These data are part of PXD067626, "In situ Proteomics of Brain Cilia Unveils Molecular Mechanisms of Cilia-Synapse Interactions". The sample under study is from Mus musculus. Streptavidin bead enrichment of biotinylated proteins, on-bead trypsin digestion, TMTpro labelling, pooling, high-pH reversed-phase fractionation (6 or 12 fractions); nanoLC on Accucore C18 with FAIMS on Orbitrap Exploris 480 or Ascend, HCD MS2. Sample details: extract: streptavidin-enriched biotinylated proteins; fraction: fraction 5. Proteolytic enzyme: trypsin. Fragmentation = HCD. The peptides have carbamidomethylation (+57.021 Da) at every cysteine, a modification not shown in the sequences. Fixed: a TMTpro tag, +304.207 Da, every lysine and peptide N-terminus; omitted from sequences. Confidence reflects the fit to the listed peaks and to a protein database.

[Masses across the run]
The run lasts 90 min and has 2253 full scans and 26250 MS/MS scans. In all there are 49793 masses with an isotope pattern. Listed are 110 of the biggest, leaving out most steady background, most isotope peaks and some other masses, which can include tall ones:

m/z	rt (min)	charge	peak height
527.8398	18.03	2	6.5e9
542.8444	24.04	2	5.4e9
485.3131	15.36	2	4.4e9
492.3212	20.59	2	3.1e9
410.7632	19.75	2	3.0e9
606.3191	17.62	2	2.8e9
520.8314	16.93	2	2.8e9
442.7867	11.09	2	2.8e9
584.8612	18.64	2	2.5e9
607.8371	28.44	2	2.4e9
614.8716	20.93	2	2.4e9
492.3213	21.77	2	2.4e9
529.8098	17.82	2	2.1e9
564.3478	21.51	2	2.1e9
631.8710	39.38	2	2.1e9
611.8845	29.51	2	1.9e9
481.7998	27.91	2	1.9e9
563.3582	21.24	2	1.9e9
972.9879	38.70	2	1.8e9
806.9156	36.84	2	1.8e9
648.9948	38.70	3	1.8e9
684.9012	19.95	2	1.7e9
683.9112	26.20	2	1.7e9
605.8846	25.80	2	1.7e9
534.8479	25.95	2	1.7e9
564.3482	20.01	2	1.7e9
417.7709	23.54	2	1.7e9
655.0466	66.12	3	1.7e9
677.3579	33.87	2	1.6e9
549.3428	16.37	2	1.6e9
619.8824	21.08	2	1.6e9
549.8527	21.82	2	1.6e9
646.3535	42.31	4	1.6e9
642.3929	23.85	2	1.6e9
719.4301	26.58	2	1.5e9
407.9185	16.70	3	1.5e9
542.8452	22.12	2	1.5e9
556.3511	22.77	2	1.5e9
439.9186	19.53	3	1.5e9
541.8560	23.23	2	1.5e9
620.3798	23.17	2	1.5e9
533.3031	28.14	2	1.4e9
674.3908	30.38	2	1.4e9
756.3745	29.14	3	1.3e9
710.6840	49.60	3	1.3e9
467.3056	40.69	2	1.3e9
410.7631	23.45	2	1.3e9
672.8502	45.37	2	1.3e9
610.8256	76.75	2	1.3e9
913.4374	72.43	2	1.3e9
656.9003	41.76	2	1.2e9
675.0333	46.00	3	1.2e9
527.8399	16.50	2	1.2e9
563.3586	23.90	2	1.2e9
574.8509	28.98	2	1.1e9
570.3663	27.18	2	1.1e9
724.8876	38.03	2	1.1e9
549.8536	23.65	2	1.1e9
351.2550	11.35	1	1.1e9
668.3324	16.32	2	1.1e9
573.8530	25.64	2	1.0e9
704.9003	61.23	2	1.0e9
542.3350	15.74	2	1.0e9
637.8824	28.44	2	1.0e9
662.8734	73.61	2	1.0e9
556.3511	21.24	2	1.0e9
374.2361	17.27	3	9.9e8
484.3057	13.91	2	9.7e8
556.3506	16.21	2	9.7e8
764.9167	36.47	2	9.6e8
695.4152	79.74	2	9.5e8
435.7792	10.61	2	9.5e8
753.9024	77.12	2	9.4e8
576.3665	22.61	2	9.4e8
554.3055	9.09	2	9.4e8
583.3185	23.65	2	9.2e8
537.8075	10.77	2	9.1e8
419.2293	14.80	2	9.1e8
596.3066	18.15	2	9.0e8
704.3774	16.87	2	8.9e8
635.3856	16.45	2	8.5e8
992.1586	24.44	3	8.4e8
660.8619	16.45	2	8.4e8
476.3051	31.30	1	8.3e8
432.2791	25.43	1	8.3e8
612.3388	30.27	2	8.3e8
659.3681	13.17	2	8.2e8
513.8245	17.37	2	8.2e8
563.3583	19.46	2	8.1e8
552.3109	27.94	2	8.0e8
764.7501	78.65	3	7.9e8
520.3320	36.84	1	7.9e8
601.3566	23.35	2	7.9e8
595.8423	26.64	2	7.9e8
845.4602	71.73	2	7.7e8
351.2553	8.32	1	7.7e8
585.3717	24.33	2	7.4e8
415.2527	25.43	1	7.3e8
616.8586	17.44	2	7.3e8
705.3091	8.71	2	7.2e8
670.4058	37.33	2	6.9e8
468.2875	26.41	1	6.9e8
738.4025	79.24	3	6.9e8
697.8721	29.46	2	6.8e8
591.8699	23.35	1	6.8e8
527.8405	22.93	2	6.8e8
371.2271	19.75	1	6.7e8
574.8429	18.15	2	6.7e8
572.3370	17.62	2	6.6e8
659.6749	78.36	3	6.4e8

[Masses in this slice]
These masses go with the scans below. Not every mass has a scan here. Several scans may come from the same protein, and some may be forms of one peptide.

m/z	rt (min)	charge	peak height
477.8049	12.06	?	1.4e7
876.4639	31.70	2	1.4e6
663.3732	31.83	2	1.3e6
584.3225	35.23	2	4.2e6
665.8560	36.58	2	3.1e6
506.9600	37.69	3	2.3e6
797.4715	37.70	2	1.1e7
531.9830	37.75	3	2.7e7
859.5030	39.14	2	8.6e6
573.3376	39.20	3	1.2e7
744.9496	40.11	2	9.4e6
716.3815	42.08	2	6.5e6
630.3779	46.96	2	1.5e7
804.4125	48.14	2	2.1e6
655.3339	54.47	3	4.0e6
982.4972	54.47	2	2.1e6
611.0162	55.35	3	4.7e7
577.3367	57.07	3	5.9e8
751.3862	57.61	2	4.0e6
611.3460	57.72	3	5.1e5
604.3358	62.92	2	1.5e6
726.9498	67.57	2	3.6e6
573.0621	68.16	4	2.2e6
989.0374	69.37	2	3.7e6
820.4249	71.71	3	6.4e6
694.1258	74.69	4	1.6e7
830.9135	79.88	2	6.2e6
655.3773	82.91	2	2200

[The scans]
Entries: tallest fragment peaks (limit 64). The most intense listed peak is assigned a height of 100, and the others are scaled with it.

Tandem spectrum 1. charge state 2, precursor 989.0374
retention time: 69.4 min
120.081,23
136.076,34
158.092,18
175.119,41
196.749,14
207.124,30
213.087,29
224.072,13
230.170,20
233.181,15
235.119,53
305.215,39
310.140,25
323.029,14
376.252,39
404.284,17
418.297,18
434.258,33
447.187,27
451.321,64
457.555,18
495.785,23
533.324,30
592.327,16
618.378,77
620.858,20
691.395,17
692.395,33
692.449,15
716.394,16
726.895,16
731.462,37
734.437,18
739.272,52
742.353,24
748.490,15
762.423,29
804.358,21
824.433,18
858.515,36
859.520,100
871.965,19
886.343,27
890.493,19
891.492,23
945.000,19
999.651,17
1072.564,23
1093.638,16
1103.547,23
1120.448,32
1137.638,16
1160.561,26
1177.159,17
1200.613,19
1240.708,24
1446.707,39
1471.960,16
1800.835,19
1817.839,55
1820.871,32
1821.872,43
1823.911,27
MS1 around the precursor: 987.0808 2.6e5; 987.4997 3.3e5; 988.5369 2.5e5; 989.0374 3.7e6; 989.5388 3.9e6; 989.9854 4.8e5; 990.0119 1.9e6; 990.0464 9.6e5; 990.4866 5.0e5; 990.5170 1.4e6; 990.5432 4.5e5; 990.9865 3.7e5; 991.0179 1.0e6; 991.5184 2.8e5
Peak annotations: nothing assigned
Peptide call: no reliable match

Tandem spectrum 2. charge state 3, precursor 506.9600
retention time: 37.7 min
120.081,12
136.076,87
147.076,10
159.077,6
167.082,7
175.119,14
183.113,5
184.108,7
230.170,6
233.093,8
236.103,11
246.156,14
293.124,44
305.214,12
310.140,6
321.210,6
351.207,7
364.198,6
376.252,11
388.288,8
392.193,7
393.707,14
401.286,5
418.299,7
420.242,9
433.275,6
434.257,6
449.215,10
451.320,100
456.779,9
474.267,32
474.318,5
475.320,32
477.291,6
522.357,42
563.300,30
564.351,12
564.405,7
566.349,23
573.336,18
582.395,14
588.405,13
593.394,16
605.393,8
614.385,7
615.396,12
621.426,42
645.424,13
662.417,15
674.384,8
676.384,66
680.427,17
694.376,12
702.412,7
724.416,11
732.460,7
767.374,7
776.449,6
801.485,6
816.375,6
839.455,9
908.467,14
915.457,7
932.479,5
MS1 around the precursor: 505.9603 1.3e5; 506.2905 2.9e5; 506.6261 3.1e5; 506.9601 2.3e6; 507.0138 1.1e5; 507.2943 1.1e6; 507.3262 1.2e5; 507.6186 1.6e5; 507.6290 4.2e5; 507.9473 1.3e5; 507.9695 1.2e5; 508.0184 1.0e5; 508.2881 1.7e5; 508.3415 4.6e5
Peak annotations: 451.320 [y1], 136.076 [immonium Y], 676.384 [b3], 522.357 [y2], 563.300 [b2], 680.427 [y4], 593.394 [y3], 662.417 [y4-H2O], 908.467 [b5-H2O], 305.214 [tag ion], 839.455 [b4], 159.077 [internal SA], 434.257 [b1]
Peptide call: EEIYSAAK (confidence 99%)
From: Estradiol 17-beta-dehydrogenase 11 (Hsd17b11, Q9EQ06)

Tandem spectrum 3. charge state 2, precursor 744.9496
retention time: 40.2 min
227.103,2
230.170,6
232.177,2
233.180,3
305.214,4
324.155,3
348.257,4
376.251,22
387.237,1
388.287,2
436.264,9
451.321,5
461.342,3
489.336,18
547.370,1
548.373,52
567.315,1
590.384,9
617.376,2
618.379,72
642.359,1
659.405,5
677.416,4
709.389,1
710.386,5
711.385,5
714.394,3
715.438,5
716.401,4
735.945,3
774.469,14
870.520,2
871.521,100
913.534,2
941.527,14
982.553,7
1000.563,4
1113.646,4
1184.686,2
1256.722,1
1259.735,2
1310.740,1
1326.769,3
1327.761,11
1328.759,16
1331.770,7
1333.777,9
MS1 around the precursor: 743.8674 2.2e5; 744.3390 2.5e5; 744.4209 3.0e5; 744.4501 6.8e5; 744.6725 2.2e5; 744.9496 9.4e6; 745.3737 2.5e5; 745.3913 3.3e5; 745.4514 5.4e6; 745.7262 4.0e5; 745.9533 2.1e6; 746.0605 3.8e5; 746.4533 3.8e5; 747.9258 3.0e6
Peak annotations: 871.521 [y5], 618.379 [b3], 548.373 [y2], 376.251 [b1], 489.336 [b2], 774.469 [y4], 941.527 [b6], 436.264 [y5++], 590.384 [a3], 982.553 [y6-H2O], 451.321 [y1], 715.438 [b4], 659.405 [y3-H2O], 1113.646 [y7], 305.214 [tag ion], 348.257 [a1], 677.416 [y3], 1000.563 [y6], 735.945 [parent-H2O++], 324.155 [internal EPP], 461.342 [a2], 913.534 [a6], 227.103 [internal EP]
Peptide call: ALEPPEPK (confidence 99%)
From: Cell division control protein 42 homolog (Cdc42, P60766)

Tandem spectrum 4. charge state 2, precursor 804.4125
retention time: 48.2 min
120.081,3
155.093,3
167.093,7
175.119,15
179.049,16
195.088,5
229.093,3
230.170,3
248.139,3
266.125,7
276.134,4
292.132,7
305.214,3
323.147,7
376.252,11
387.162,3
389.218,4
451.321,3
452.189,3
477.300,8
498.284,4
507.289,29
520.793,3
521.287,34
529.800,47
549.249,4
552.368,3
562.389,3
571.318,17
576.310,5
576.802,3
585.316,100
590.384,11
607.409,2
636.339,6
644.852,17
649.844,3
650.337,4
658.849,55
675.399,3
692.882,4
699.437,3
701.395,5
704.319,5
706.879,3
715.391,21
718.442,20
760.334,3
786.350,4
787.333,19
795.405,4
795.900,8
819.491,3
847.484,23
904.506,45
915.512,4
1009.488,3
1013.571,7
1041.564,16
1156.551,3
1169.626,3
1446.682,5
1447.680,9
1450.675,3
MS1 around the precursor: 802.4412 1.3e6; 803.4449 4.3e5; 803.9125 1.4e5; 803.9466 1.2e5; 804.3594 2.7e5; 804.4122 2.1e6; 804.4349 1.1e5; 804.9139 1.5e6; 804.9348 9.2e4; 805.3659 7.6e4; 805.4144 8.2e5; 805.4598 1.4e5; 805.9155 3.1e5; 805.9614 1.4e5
Peak annotations: 585.316 [b8++], 658.849 [b9++], 904.506 [b6], 521.287 [b7++], 847.484 [b5], 715.391 [b10++], 718.442 [b4], 179.049 [y1], 1041.564 [b7], 376.252 [b1], 590.384 [b3], 477.300 [b2], 795.900 [parent-NH3++], 1013.571 [a7], 292.132 [y2], 323.147 [internal GHQ], 167.093 [internal GH-CO], 266.125 [internal HQ], 195.088 [internal GH], 576.310 [b8-H2O++], 704.319 [y5], 795.405 [parent-H2O++], 650.337 [b9-NH3++], 549.249 [y4-H2O], 389.218 [internal QFL], 276.134 [internal QF], 248.139 [internal QF-CO], 1169.626 [b8], 649.844 [b9-H2O++], 305.214 [tag ion], 819.491 [a5], 576.802 [b8-NH3++], 452.189 [internal QEGH], 706.879 [b10-NH3++], 120.081 [immonium F], 562.389 [a3]
Peptide call: ATLQEGHQFLC (confidence 99%)
From: Bis(5'-nucleosyl)-tetraphosphatase [asymmetrical] (Nudt2, P56380)

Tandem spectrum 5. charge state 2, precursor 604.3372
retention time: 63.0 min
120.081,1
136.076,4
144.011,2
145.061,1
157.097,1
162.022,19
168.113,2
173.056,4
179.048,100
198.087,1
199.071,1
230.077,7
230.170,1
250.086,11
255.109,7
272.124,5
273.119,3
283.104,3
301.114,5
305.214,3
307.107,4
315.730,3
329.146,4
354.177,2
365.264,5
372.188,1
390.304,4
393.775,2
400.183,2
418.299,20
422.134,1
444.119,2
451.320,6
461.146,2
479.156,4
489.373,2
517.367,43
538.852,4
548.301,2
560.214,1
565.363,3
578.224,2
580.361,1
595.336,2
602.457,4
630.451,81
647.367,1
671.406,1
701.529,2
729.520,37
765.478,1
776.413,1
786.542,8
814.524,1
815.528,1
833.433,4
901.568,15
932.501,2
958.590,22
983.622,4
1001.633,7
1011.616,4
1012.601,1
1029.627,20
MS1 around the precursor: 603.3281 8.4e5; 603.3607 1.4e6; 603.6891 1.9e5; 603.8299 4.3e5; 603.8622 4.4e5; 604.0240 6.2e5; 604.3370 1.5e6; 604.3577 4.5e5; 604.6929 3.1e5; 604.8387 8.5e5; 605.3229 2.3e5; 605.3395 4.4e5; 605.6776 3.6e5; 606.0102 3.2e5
Peak annotations: 179.048 [y1], 630.451 [b3], 517.367 [b2], 729.520 [b4], 958.590 [b7], 418.299 [b1], 1029.627 [b8], 901.568 [b6], 250.086 [y2], 786.542 [b5], 230.077 [internal GDG], 1001.633 [a8], 272.124 [internal VGD], 301.114 [internal GDGA], 173.056 [internal GD], 307.107 [y3], 329.146 [internal VGDG], 1011.616 [b8-H2O], 390.304 [a1], 602.457 [a3], 479.156 [y5], 305.214 [tag ion], 489.373 [a2], 578.224 [y6], 701.529 [a4], 461.146 [y5-H2O], 595.336 [parent-H2O++], 157.097 [internal VG], 560.214 [y6-H2O], 145.061 [internal GD-CO], 422.134 [y4]
Peptide call: LVIVGDGAC (confidence 99%)
From: Transforming protein RhoA (Rhoa, Q9QUI0) (or a close relative)

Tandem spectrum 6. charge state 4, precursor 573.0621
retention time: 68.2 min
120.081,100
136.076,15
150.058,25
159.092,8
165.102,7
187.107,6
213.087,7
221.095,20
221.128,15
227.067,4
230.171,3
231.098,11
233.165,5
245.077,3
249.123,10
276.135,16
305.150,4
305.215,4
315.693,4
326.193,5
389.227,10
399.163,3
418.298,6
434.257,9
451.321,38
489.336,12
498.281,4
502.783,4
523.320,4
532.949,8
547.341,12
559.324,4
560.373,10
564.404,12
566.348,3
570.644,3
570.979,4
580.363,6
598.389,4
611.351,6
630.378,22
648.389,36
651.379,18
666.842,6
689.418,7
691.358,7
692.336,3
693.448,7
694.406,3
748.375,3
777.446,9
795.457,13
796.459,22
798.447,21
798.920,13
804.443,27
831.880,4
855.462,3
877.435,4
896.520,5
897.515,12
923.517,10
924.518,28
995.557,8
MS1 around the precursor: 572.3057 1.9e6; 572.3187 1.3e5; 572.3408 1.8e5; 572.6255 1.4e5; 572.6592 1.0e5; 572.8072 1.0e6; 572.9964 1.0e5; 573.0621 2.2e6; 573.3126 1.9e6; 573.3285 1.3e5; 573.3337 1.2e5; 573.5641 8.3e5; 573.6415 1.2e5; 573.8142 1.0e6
Peak annotations: 451.321 [y1], 136.076 [immonium Y], 547.341 [b2], 564.404 [y2], 434.257 [b1], 693.448 [y3], 666.842 [b9++], 305.215 [tag ion], 748.375 [b10++]
Peptide call: ELGEHGLYEYTELK (confidence 90%)
From: Aldehyde dehydrogenase 1A1 (Aldh1a1, P24549) (or a close relative)

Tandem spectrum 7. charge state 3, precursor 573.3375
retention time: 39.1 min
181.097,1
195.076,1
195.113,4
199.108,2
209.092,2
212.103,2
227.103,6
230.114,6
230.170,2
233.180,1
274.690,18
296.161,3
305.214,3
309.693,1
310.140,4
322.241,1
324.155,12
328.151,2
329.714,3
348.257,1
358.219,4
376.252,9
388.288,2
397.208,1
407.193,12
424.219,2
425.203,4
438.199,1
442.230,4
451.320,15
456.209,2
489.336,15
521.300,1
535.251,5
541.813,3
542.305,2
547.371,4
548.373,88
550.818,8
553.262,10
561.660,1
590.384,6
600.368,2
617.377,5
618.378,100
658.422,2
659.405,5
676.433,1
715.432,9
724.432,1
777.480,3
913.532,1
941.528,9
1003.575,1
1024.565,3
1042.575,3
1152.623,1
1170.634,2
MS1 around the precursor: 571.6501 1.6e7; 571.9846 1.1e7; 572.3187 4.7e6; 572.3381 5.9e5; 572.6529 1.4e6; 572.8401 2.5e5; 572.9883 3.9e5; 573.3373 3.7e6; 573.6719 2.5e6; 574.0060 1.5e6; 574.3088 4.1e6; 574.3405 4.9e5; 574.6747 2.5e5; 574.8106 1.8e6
Peak annotations: 618.378 [b3], 548.373 [y2], 274.690 [y2++], 489.336 [b2], 451.320 [y1], 324.155 [internal EPP], 553.262 [internal PPETQ], 715.432 [b4], 941.528 [b6], 376.252 [b1], 550.818 [y7++], 590.384 [a3], 230.114 [internal TQ], 227.103 [internal EP], 659.405 [y3-NH3], 195.113 [internal PP], 425.203 [internal PPET], 310.140 [internal PET-H2O], 777.480 [y4], 1042.575 [b7], 1024.565 [b7-H2O], 305.214 [tag ion], 541.813 [y7-H2O++], 542.305 [y7-NH3++], 1170.634 [b8], 456.209 [internal PETQ], 199.108 [internal EP-CO], 600.368 [b3-H2O], 209.092 [internal EP-H2O], 328.151 [internal PET], 658.422 [y3-H2O], 212.103 [internal TQ-H2O], 1003.575 [y6], 676.433 [y3], 348.257 [a1], 913.532 [a6], 1152.623 [b8-H2O]
Peptide call: ALEPPETQPK (confidence 99%)
From: a variant or close relative of Cell division control protein 42 homolog (Cdc42, P60766)

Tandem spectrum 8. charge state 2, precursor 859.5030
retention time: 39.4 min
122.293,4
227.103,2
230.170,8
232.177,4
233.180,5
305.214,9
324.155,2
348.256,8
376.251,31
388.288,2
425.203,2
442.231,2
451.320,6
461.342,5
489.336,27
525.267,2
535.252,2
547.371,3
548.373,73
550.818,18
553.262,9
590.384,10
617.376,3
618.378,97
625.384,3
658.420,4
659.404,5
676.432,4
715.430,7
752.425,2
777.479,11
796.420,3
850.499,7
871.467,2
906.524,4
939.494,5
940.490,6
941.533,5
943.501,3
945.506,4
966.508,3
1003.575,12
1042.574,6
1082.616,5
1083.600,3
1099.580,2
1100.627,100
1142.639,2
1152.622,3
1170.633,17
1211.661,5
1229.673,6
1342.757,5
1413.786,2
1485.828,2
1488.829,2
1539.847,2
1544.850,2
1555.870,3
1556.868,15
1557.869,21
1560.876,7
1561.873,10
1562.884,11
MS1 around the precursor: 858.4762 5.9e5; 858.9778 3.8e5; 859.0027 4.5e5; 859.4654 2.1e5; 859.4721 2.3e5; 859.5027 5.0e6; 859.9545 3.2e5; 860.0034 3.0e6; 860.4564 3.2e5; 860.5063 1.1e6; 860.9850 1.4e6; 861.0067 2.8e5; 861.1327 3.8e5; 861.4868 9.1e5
The same neutral mass as scan 7, at another charge and at about the same time. The peaks in common include scan 7's b7, b8, y1, y2, y3, y4, y6 and y7++.
Peak annotations: 1100.627 [y7], 618.378 [b3], 548.373 [y2], 376.251 [b1], 489.336 [b2], 550.818 [y7++], 1170.633 [b8], 1003.575 [y6], 777.479 [y4], 590.384 [a3], 553.262 [internal PPETQ], 305.214 [tag ion], 348.256 [a1], 715.430 [b4], 850.499 [parent-H2O++], 1042.574 [b7], 1229.673 [y8], 451.320 [y1], 941.533 [b6], 1342.757 [y9], 659.404 [y3-NH3], 1082.616 [y7-H2O], 1211.661 [y8-H2O], 461.342 [a2], 676.432 [y3], 658.420 [y3-H2O], 906.524 [y5], 1152.622 [b8-H2O], 1083.600 [y7-NH3], 425.203 [internal PPET], 324.155 [internal EPP], 1142.639 [a8], 227.103 [internal EP]
Peptide call: ALEPPETQPK (confidence 99%)
From: a variant or close relative of Cell division control protein 42 homolog (Cdc42, P60766)

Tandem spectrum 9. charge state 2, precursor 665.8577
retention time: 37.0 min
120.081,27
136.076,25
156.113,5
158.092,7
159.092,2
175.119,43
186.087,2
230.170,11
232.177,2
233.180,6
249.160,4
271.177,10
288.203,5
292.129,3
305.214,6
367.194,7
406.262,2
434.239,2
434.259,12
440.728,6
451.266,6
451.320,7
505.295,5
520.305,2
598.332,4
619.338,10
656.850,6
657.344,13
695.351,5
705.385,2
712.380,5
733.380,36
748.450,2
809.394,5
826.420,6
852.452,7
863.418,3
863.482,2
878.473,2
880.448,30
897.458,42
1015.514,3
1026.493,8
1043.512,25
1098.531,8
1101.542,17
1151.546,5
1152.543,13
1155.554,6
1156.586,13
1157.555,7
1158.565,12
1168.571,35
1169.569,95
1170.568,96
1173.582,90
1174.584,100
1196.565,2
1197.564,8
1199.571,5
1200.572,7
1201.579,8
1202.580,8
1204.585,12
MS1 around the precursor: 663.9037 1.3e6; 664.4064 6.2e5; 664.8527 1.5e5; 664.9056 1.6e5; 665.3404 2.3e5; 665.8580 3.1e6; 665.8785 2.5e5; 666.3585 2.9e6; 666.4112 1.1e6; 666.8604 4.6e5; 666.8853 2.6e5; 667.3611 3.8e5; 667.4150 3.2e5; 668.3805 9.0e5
Peak annotations: 175.119 [y1], 897.458 [y7], 733.380 [b4], 880.448 [b5], 120.081 [immonium F], 1043.512 [b6], 136.076 [immonium Y], 1156.586 [b7], 657.344 [parent-NH3++], 434.259 [b1], 619.338 [b3], 271.177 [y2-NH3], 1026.493 [b6-NH3], 852.452 [a5], 158.092 [y1-NH3], 656.850 [parent-H2O++], 826.420 [y6], 451.266 [y3], 305.214 [tag ion], 712.380 [y5], 809.394 [y6-NH3], 695.351 [y5-NH3], 288.203 [y2], 505.295 [b2], 598.332 [y4], 1015.514 [a6], 863.418 [b5-NH3], 434.239 [y3-NH3], 406.262 [a1], 705.385 [a4]
Peptide call: EANNFYIR (confidence 99%)
From: Actin-binding protein WASF3 (Wasf3, Q8VHI6)

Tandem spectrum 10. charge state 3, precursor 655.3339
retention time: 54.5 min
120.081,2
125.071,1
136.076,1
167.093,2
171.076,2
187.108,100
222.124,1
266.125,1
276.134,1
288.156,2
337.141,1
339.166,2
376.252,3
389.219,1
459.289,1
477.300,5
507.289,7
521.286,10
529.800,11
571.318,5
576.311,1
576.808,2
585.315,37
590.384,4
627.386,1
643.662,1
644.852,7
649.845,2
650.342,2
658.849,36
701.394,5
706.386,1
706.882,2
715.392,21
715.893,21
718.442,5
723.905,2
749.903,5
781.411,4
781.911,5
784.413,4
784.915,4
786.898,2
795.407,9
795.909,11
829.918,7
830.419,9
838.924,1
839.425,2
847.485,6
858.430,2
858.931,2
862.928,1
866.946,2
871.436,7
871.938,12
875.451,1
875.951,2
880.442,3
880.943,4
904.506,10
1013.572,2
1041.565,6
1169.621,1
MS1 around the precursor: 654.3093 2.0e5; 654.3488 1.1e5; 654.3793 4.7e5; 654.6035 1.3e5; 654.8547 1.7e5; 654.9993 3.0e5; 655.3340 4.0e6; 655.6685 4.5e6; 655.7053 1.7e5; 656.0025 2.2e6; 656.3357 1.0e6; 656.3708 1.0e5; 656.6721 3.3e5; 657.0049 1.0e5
Relative to scan 4, the neutral mass is about 356.17 Da heavier. Shared peaks include scan 4's b5, b6, b7, b7++, b8, b8++, b9++ and b10++.
Peak annotations: 187.108 [y2], 585.315 [b8++], 658.849 [b9++], 715.893 [b10++ 13C], 715.392 [b10++], 795.909 [b11++ 13C], 521.286 [b7++], 904.506 [b6], 795.407 [b11++], 830.419 [b12-H2O++ 13C], 829.918 [b12-H2O++], 847.485 [b5], 1041.565 [b7], 477.300 [b2], 718.442 [b4], 880.943 [b13-H2O++ 13C], 590.384 [b3], 880.442 [b13-H2O++], 376.252 [b1], 1013.572 [a7], 650.342 [b9-NH3++], 288.156 [y3], 120.081 [immonium F], 576.808 [b8-NH3++], 649.845 [b9-H2O++], 706.882 [b10-NH3++], 839.425 [b12++ 13C], 786.898 [b11-NH3++], 576.311 [b8-H2O++], 1169.621 [b8], 838.924 [b12++], 389.219 [internal QFL], 266.125 [internal HQ], 276.134 [internal QF], 459.289 [b2-H2O], 706.386 [b10-H2O++]
Peptide call: ATLQEGHQFLCSTPA (confidence 99%)
From: Bis(5'-nucleosyl)-tetraphosphatase [asymmetrical] (Nudt2, P56380)

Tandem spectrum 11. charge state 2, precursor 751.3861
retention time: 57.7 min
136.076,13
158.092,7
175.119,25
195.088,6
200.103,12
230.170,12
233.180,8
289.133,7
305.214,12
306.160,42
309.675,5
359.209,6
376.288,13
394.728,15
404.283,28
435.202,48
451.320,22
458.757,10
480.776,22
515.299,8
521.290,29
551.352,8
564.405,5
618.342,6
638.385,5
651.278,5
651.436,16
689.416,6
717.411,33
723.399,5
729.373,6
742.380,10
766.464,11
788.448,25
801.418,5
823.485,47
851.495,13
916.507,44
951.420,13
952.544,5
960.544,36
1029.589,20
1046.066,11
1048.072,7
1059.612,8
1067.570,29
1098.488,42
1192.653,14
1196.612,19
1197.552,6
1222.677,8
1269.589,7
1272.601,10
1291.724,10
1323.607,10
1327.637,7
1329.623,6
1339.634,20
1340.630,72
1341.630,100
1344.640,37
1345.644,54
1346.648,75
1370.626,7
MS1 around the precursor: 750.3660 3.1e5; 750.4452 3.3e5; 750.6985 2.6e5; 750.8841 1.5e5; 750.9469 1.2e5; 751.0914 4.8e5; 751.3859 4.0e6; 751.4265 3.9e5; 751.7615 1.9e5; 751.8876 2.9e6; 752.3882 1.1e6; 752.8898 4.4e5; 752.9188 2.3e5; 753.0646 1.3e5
Peak annotations: 435.202 [y3], 1098.488 [y9], 306.160 [y2], 1067.570 [b7], 404.283 [b1], 175.119 [y1], 1196.612 [b8], 376.288 [a1], 851.495 [b5], 951.420 [y8], 305.214 [tag ion], 742.380 [parent-H2O++], 551.352 [b2], 158.092 [y1-NH3], 289.133 [y2-NH3], 952.544 [b6], 638.385 [b3], 651.278 [y5]
Peptide call: VFSNVTDEMR (confidence 99%)
From: Aldehyde dehydrogenase 1A1 (Aldh1a1, P24549) (or a close relative)

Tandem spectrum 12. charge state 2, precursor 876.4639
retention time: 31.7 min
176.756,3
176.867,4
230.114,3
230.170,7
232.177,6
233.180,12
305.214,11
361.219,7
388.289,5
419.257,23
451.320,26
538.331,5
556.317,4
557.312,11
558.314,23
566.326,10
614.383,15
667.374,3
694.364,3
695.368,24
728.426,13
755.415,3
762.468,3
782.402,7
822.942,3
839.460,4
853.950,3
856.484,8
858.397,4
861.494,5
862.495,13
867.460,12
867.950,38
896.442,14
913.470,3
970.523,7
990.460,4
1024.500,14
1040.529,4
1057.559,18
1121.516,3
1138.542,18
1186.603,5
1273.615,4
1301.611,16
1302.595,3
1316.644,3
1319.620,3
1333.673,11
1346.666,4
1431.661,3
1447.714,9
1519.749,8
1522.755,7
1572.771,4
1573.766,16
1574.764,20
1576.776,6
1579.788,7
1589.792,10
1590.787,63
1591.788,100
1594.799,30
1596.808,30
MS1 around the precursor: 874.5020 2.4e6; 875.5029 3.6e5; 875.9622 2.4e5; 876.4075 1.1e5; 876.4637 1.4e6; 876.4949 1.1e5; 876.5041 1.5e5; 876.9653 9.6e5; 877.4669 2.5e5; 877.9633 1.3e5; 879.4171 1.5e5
Peak annotations: 867.950 [parent-NH3++], 451.320 [y1], 695.368 [b3], 419.257 [b1], 1057.559 [y6], 1138.542 [b7], 1301.611 [b8], 614.383 [y2], 896.442 [b5], 1024.500 [b6], 728.426 [y3], 867.460 [parent-H2O++], 305.214 [tag ion], 1333.673 [y8], 566.326 [b2], 856.484 [y4], 782.402 [b4], 970.523 [y5], 538.331 [a2], 1186.603 [y7], 1273.615 [a8], 839.460 [y4-NH3], 1040.529 [y6-NH3], 667.374 [a3], 1316.644 [y8-NH3], 1121.516 [b7-NH3]
Peptide call: NFESNQNYK (confidence 99%)
From: Isoleucine--tRNA ligase, cytoplasmic (Iars1, Q8BU30)

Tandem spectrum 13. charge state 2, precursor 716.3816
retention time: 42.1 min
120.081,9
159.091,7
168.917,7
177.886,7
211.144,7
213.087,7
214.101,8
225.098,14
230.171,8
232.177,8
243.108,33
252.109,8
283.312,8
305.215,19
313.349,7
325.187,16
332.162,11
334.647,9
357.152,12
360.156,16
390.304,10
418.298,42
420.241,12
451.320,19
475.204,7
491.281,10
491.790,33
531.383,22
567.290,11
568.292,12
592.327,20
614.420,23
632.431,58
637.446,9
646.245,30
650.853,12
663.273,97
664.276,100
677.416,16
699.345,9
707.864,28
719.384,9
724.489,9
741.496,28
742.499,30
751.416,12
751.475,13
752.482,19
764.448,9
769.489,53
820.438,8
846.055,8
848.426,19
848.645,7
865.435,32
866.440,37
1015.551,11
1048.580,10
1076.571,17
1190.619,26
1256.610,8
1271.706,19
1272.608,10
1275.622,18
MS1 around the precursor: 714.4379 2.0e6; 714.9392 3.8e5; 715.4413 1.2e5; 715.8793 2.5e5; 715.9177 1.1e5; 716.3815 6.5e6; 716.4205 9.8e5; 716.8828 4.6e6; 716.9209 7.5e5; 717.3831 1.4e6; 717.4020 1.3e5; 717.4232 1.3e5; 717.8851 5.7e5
Peak annotations: nothing assigned
Peptide call: unknown

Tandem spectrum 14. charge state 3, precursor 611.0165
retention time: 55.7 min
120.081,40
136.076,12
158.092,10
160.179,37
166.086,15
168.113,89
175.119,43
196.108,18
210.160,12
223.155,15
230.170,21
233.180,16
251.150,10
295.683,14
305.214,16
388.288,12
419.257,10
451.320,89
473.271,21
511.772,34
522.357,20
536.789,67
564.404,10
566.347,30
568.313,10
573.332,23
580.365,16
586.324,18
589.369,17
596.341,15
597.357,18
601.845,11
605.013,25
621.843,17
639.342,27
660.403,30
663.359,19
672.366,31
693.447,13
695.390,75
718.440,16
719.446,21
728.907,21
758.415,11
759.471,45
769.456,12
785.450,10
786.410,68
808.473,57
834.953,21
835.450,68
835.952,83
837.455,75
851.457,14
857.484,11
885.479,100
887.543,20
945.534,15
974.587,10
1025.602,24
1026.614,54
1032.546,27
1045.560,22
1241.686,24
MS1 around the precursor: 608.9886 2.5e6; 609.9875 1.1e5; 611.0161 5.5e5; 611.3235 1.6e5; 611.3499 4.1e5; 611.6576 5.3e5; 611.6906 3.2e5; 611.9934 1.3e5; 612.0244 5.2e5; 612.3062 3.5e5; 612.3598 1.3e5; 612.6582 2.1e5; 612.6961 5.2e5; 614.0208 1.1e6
Peak annotations: 536.789 [b7++], 759.471 [y7], 175.119 [y1], 672.366 [b10++], 660.403 [y6], 605.013 [parent-H2O+++], 1241.686 [y12], 573.332 [b2-NH3], 1045.560 [y10], 728.907 [b11++], 663.359 [b10-H2O++], 586.324 [b8++], 589.369 [y5], 621.843 [b9++], 305.214 [tag ion], 295.683 [b2++], 769.456 [b4-NH3], 158.092 [y1-NH3], 785.450 [b12++]
Peptide call: REPVGNDVATILSR (confidence 99%)
From: Actin-binding protein WASF3 (Wasf3, Q8VHI6)

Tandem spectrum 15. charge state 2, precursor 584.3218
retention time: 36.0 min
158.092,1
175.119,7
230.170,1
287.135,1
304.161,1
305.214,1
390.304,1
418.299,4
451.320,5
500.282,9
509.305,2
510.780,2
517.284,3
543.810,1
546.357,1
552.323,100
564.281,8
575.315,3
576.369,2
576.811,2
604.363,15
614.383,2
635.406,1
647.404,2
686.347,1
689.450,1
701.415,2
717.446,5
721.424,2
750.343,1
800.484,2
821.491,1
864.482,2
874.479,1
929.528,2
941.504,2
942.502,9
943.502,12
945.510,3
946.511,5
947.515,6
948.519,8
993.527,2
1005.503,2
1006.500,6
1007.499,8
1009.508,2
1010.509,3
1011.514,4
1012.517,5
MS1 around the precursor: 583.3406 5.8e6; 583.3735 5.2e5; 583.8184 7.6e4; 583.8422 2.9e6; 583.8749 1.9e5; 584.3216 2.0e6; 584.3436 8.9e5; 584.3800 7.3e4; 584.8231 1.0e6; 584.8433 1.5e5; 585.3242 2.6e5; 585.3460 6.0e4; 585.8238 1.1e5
Peak annotations: 552.323 [parent-CH4SO++], 604.363 [b3], 500.282 [y4-CH4SO], 564.281 [y4], 175.119 [y1], 717.446 [b4], 418.299 [b1], 575.315 [parent-H2O++], 929.528 [b6-CH4SO], 800.484 [b5-CH4SO], 993.527 [b6], 864.482 [b5], 576.369 [a3], 287.135 [y2-NH3], 305.214 [tag ion], 304.161 [y2], 686.347 [y6-CH4SO], 390.304 [a1], 689.450 [a4], 158.092 [y1-NH3], 750.343 [y6]
Peptide call: LADLM(+15.99)ER (confidence 99%)
From: Aldehyde dehydrogenase 1A1 (Aldh1a1, P24549) (or a close relative)

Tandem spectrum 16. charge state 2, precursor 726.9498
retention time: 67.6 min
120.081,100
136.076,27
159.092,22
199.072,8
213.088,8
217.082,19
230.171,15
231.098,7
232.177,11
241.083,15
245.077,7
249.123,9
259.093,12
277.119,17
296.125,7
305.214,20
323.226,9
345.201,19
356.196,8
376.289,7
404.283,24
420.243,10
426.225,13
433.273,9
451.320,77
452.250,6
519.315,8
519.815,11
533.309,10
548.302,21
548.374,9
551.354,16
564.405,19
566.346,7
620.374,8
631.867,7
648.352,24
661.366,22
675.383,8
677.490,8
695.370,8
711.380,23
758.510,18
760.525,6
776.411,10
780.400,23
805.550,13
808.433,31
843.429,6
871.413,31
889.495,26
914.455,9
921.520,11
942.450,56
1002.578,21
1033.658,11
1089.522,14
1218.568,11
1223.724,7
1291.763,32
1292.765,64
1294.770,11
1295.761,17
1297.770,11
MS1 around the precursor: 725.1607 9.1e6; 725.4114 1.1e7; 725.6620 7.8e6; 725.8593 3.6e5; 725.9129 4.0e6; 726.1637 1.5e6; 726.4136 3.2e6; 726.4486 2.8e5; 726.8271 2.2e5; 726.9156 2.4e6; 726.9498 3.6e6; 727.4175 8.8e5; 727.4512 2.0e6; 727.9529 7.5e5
Peak annotations: 451.320 [y1], 889.495 [b5], 648.352 [b3], 1002.578 [b6], 305.214 [tag ion], 564.405 [y2], 805.550 [y4], 1033.658 [y6], 776.411 [b4], 420.243 [b1], 677.490 [y3]
Peptide call: DLDQLIK (confidence 95%)
From: Gamma-tubulin complex component 5 (Tubgcp5, Q8BKN5)

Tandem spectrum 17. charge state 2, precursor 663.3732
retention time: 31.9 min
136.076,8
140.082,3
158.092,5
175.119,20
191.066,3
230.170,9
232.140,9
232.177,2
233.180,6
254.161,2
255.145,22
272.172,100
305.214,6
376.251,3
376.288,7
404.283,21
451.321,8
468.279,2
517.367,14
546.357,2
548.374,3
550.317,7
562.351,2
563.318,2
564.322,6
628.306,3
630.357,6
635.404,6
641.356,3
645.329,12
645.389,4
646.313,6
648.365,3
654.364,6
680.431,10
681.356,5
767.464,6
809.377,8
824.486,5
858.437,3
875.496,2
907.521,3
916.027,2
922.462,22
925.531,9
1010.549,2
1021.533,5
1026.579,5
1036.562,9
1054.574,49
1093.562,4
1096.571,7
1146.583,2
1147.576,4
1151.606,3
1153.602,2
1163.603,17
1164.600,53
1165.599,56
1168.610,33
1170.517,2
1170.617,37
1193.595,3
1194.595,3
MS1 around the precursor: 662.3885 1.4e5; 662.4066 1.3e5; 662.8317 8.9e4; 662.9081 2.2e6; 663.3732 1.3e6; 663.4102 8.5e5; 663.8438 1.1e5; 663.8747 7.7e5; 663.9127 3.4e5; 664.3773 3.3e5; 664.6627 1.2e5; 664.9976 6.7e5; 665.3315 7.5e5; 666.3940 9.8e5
Peak annotations: 272.172 [y2], 1054.574 [b7], 255.145 [y2-NH3], 922.462 [y8], 404.283 [b1], 175.119 [y1], 517.367 [b2], 680.431 [b3], 925.531 [b6], 1036.562 [b7-H2O], 809.377 [y7], 136.076 [immonium Y], 376.288 [a1], 767.464 [b4], 646.313 [y6], 305.214 [tag ion], 654.364 [parent-H2O++], 1026.579 [a7], 824.486 [b5], 158.092 [y1-NH3], 907.521 [b6-H2O], 628.306 [y6-H2O], 254.161 [y2-H2O]
Peptide call: VLYSGTEPR (confidence 99%)
From: Kelch repeat and BTB domain-containing protein 11 (Kbtbd11, Q8BNW9)

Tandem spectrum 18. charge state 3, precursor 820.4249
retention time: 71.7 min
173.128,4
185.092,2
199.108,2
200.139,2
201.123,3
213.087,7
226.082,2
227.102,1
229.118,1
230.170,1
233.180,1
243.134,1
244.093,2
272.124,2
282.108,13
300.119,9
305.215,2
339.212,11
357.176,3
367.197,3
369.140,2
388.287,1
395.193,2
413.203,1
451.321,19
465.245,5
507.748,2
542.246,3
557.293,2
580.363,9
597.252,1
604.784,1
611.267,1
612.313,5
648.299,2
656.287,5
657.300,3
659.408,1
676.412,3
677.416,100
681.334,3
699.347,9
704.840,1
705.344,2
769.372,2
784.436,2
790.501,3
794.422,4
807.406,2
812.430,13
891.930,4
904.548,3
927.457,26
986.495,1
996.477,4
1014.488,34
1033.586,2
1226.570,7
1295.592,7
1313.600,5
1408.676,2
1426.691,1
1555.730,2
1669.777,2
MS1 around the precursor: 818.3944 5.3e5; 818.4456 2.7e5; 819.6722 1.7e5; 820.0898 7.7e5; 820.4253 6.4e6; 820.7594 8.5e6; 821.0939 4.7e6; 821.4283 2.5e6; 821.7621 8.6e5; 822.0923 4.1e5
Peak annotations: 677.416 [y3], 1014.488 [b6], 927.457 [b5], 451.321 [y1], 812.430 [b4], 282.108 [internal DSP-H2O], 339.212 [y3++], 699.347 [b3], 300.119 [internal DSP], 580.363 [y2], 1295.592 [b9-H2O], 1226.570 [b8], 213.087 [internal PD], 612.313 [b2], 656.287 [internal PDSLEN], 465.245 [b1], 1313.600 [b9], 794.422 [b4-H2O], 996.477 [b6-H2O], 173.128 [internal SI-CO], 357.176 [internal LEN], 542.246 [internal PDSLE], 681.334 [b3-H2O], 790.501 [y4], 904.548 [y5], 201.123 [internal SI], 1555.730 [b11], 244.093 [internal EN], 226.082 [internal EN-H2O], 199.108 [internal PE-CO], 1033.586 [y6], 305.215 [tag ion], 1669.777 [b12], 784.436 [a4], 1408.676 [b10-H2O], 185.092 [internal SP], 986.495 [a6], 227.102 [internal PE], 229.118 [internal ID], 659.408 [y3-H2O], 243.134 [internal LE], 1426.691 [b10], 413.203 [internal IDSP]
Peptide call: CFSIDSPDSLENIPEK (confidence 99%)
From: Transforming protein RhoA (Rhoa, Q9QUI0) (or a close relative)

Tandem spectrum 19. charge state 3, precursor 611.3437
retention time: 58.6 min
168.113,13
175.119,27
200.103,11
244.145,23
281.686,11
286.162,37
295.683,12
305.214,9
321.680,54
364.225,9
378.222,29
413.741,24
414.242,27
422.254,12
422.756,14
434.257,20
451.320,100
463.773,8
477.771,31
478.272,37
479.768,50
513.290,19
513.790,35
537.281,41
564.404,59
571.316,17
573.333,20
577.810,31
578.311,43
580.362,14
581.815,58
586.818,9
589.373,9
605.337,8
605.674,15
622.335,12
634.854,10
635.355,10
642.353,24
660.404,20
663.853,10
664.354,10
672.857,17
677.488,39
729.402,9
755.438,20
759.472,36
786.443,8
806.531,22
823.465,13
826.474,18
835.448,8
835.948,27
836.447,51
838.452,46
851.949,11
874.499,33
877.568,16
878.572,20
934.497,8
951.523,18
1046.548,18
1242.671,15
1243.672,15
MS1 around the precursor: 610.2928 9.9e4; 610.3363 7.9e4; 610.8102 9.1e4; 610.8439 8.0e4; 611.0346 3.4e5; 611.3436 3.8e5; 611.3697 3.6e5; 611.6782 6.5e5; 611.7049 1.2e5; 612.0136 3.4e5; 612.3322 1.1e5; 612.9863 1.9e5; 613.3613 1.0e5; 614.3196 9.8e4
Against scan 14, this peptide measures about 0.98 Da heavier. The peaks in common include that scan's b2++, y1, y5, y6 and y7. Moved by the same mass, divided by the ion's charge: that scan's b7++ to 537.281, b8++ to 586.818, b9++ to 622.335, b10++ to 672.857, b11++ to 729.402.
Peak annotations: 479.768 [b6++], 578.311 [b8-H2O++ 13C], 537.281 [b7++], 759.472 [y7], 874.499 [y8], 577.810 [b8-H2O++], 175.119 [y1], 413.741 [b5-NH3++], 660.404 [y6], 573.333 [b2-NH3], 826.474 [b5-NH3], 1046.548 [y10], 672.857 [b10++], 1243.672 [b9], 605.674 [parent-NH3+++], 1242.671 [y12], 622.335 [b9++], 295.683 [b2++], 422.254 [b5++], 664.354 [b10-H2O++ 13C], 663.853 [b10-H2O++], 586.818 [b8++], 729.402 [b11++], 305.214 [tag ion], 589.373 [y5], 605.337 [parent-H2O+++]
Peptide call: REPVGN(+0.98)DVATILSR (confidence 99%)
From: Actin-binding protein WASF3 (Wasf3, Q8VHI6)

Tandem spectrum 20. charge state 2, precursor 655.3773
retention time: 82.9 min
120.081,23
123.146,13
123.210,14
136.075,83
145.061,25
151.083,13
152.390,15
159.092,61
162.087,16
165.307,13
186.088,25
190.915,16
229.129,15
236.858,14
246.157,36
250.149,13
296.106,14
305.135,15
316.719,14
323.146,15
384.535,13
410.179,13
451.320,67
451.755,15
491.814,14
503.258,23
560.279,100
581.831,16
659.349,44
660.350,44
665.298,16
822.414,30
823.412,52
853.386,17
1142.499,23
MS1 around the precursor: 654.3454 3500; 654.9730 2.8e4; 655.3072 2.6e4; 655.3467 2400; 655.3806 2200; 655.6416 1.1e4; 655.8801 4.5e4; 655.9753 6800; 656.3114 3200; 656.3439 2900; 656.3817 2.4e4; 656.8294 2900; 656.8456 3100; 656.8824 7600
Peak annotations: nothing assigned
Peptide call: no reliable match

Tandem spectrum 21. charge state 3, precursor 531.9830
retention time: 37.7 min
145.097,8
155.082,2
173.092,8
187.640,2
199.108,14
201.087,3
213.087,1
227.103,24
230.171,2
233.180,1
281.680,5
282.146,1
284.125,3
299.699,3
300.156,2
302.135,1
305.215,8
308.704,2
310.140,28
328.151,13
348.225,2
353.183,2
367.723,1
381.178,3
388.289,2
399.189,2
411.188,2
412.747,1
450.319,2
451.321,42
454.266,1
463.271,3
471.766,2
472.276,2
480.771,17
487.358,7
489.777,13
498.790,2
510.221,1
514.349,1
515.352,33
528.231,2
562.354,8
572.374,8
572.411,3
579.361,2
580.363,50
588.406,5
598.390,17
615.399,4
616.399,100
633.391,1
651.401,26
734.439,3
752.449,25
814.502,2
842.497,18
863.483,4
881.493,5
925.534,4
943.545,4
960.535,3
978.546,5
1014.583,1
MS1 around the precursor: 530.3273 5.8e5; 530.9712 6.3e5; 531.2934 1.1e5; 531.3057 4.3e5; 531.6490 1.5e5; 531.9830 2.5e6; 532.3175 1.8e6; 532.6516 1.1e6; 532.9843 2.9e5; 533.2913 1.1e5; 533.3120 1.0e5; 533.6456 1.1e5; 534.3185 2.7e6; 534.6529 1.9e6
Peak annotations: 616.399 [b3], 580.363 [y2], 451.321 [y1], 515.352 [b2], 310.140 [internal TPE-H2O], 651.401 [y3], 752.449 [y4], 227.103 [internal PE], 842.497 [b5], 598.390 [b3-H2O], 480.771 [y6-H2O++], 199.108 [internal TP], 489.777 [y6++], 328.151 [internal TPE], 173.092 [internal TA], 145.097 [internal TA-CO], 305.215 [tag ion], 562.354 [y2-H2O], 487.358 [a2], 281.680 [y2-H2O++], 588.406 [a3], 881.493 [y5], 978.546 [y6], 863.483 [y5-H2O], 925.534 [b6-H2O], 943.545 [b6], 960.535 [y6-H2O], 284.125 [internal ETA-H2O], 201.087 [internal AE], 734.439 [y4-H2O], 814.502 [a5], 528.231 [internal PETAE], 155.082 [internal TA-H2O], 399.189 [internal PETA], 302.135 [internal ETA], 633.391 [y3-H2O], 367.723 [y4-H2O++], 1014.583 [b7]
Peptide call: PITPETAEK (confidence 99%)
From: Cell division control protein 42 homolog (Cdc42, P60766)

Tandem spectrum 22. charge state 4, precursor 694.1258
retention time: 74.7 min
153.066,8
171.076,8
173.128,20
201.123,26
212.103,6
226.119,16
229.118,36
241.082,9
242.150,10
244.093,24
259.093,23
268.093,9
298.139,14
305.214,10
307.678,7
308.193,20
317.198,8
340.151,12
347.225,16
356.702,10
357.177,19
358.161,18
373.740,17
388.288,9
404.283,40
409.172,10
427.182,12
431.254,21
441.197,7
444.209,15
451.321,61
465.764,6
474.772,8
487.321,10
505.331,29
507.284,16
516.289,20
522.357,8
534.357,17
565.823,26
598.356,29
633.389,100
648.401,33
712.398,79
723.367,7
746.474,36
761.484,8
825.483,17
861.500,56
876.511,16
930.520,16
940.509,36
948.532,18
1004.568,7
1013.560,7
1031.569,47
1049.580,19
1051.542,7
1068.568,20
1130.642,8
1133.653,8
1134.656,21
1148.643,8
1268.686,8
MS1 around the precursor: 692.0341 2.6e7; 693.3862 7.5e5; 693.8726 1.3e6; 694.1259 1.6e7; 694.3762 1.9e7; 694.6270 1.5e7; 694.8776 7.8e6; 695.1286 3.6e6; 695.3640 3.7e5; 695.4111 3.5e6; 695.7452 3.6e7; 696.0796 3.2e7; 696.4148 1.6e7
Peak annotations: 633.389 [b3], 712.398 [y3], 451.321 [y1], 861.500 [b5], 1031.569 [b7-H2O], 404.283 [b1], 746.474 [b4], 940.509 [y5], 229.118 [internal LD], 648.401 [y3-CH4SO], 505.331 [b2], 598.356 [y2], 201.123 [internal TV], 244.093 [internal QD], 259.093 [internal EE], 173.128 [internal TV-CO], 1068.568 [y6], 1049.580 [b7], 357.177 [internal QLD], 358.161 [internal VEE], 948.532 [b6], 825.483 [y4], 534.357 [y2-CH4SO], 876.511 [y5-CH4SO], 930.520 [b6-H2O], 444.209 [internal QLDS], 340.151 [internal VEE-H2O], 487.321 [b2-H2O], 305.214 [tag ion], 242.150 [internal QL], 356.702 [y3++], 241.082 [internal EE-H2O], 1268.686 [y8], 1130.642 [b8-H2O], 761.484 [y4-CH4SO], 1148.643 [b8], 1004.568 [y6-CH4SO], 1051.542 [y6-NH3]
Peptide call: VTQLDSTVEEVSLQDINM(+15.99)K (confidence 99%)
From: Actin-binding protein WASF3 (Wasf3, Q8VHI6)

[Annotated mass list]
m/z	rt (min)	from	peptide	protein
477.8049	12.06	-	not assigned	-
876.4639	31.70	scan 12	NFESNQNYK	Iars1
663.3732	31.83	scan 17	VLYSGTEPR	Kbtbd11
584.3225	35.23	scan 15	LADLM(+15.99)ER	Aldh1a1 (or a close relative)
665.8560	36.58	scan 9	EANNFYIR	Wasf3
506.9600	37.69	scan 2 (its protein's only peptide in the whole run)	EEIYSAAK	Hsd17b11 (rests on one peptide)
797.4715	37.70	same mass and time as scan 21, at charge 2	PITPETAEK	Cdc42
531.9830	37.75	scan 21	PITPETAEK	Cdc42
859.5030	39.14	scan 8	ALEPPETQPK	a variant or close relative of Cdc42
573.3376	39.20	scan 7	ALEPPETQPK	a variant or close relative of Cdc42
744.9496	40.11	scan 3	ALEPPEPK	Cdc42
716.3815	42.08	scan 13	not assigned	-
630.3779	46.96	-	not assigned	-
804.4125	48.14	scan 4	ATLQEGHQFLC	Nudt2
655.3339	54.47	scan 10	ATLQEGHQFLCSTPA	Nudt2
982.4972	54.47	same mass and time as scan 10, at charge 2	ATLQEGHQFLCSTPA	Nudt2
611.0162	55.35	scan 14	REPVGNDVATILSR	Wasf3
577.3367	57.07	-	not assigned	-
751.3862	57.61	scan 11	VFSNVTDEMR	Aldh1a1 (or a close relative)
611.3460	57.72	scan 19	REPVGN(+0.98)DVATILSR	Wasf3
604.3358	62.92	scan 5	LVIVGDGAC	Rhoa (or a close relative)
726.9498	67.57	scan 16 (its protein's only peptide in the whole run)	DLDQLIK	Tubgcp5 (rests on one peptide)
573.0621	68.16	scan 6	ELGEHGLYEYTELK	Aldh1a1 (or a close relative)
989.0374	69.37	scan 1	not assigned	-
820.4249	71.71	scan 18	CFSIDSPDSLENIPEK	Rhoa (or a close relative)
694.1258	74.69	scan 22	VTQLDSTVEEVSLQDINM(+15.99)K	Wasf3
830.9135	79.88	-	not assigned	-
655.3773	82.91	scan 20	not assigned	-

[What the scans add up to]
- Scans 3, 7, 8 and 21: 3 peptides of Cell division control protein 42 homolog (Cdc42, P60766) or of its close relatives.
- Scans 4 and 10: 2 peptides of Bis(5'-nucleosyl)-tetraphosphatase [asymmetrical] (Nudt2, P56380). These scans cover residues 133-147 of its 147 residues.
- Scans 5 and 18: 2 peptides of Transforming protein RhoA (Rhoa, Q9QUI0). These scans cover residues 8-16 and 83-98 of its 193 residues. Each could also come from a close relative.
- Scans 6, 11 and 15: 3 peptides of Aldehyde dehydrogenase 1A1 (Aldh1a1, P24549). These scans cover residues 92-98, 386-395 and 477-490 of its 501 residues. Each could also come from a close relative.
- Scans 9, 14, 19 and 22: 3 peptides of Actin-binding protein WASF3 (Wasf3, Q8VHI6). These scans cover residues 58-65, 80-98 and 466-479 of its 501 residues.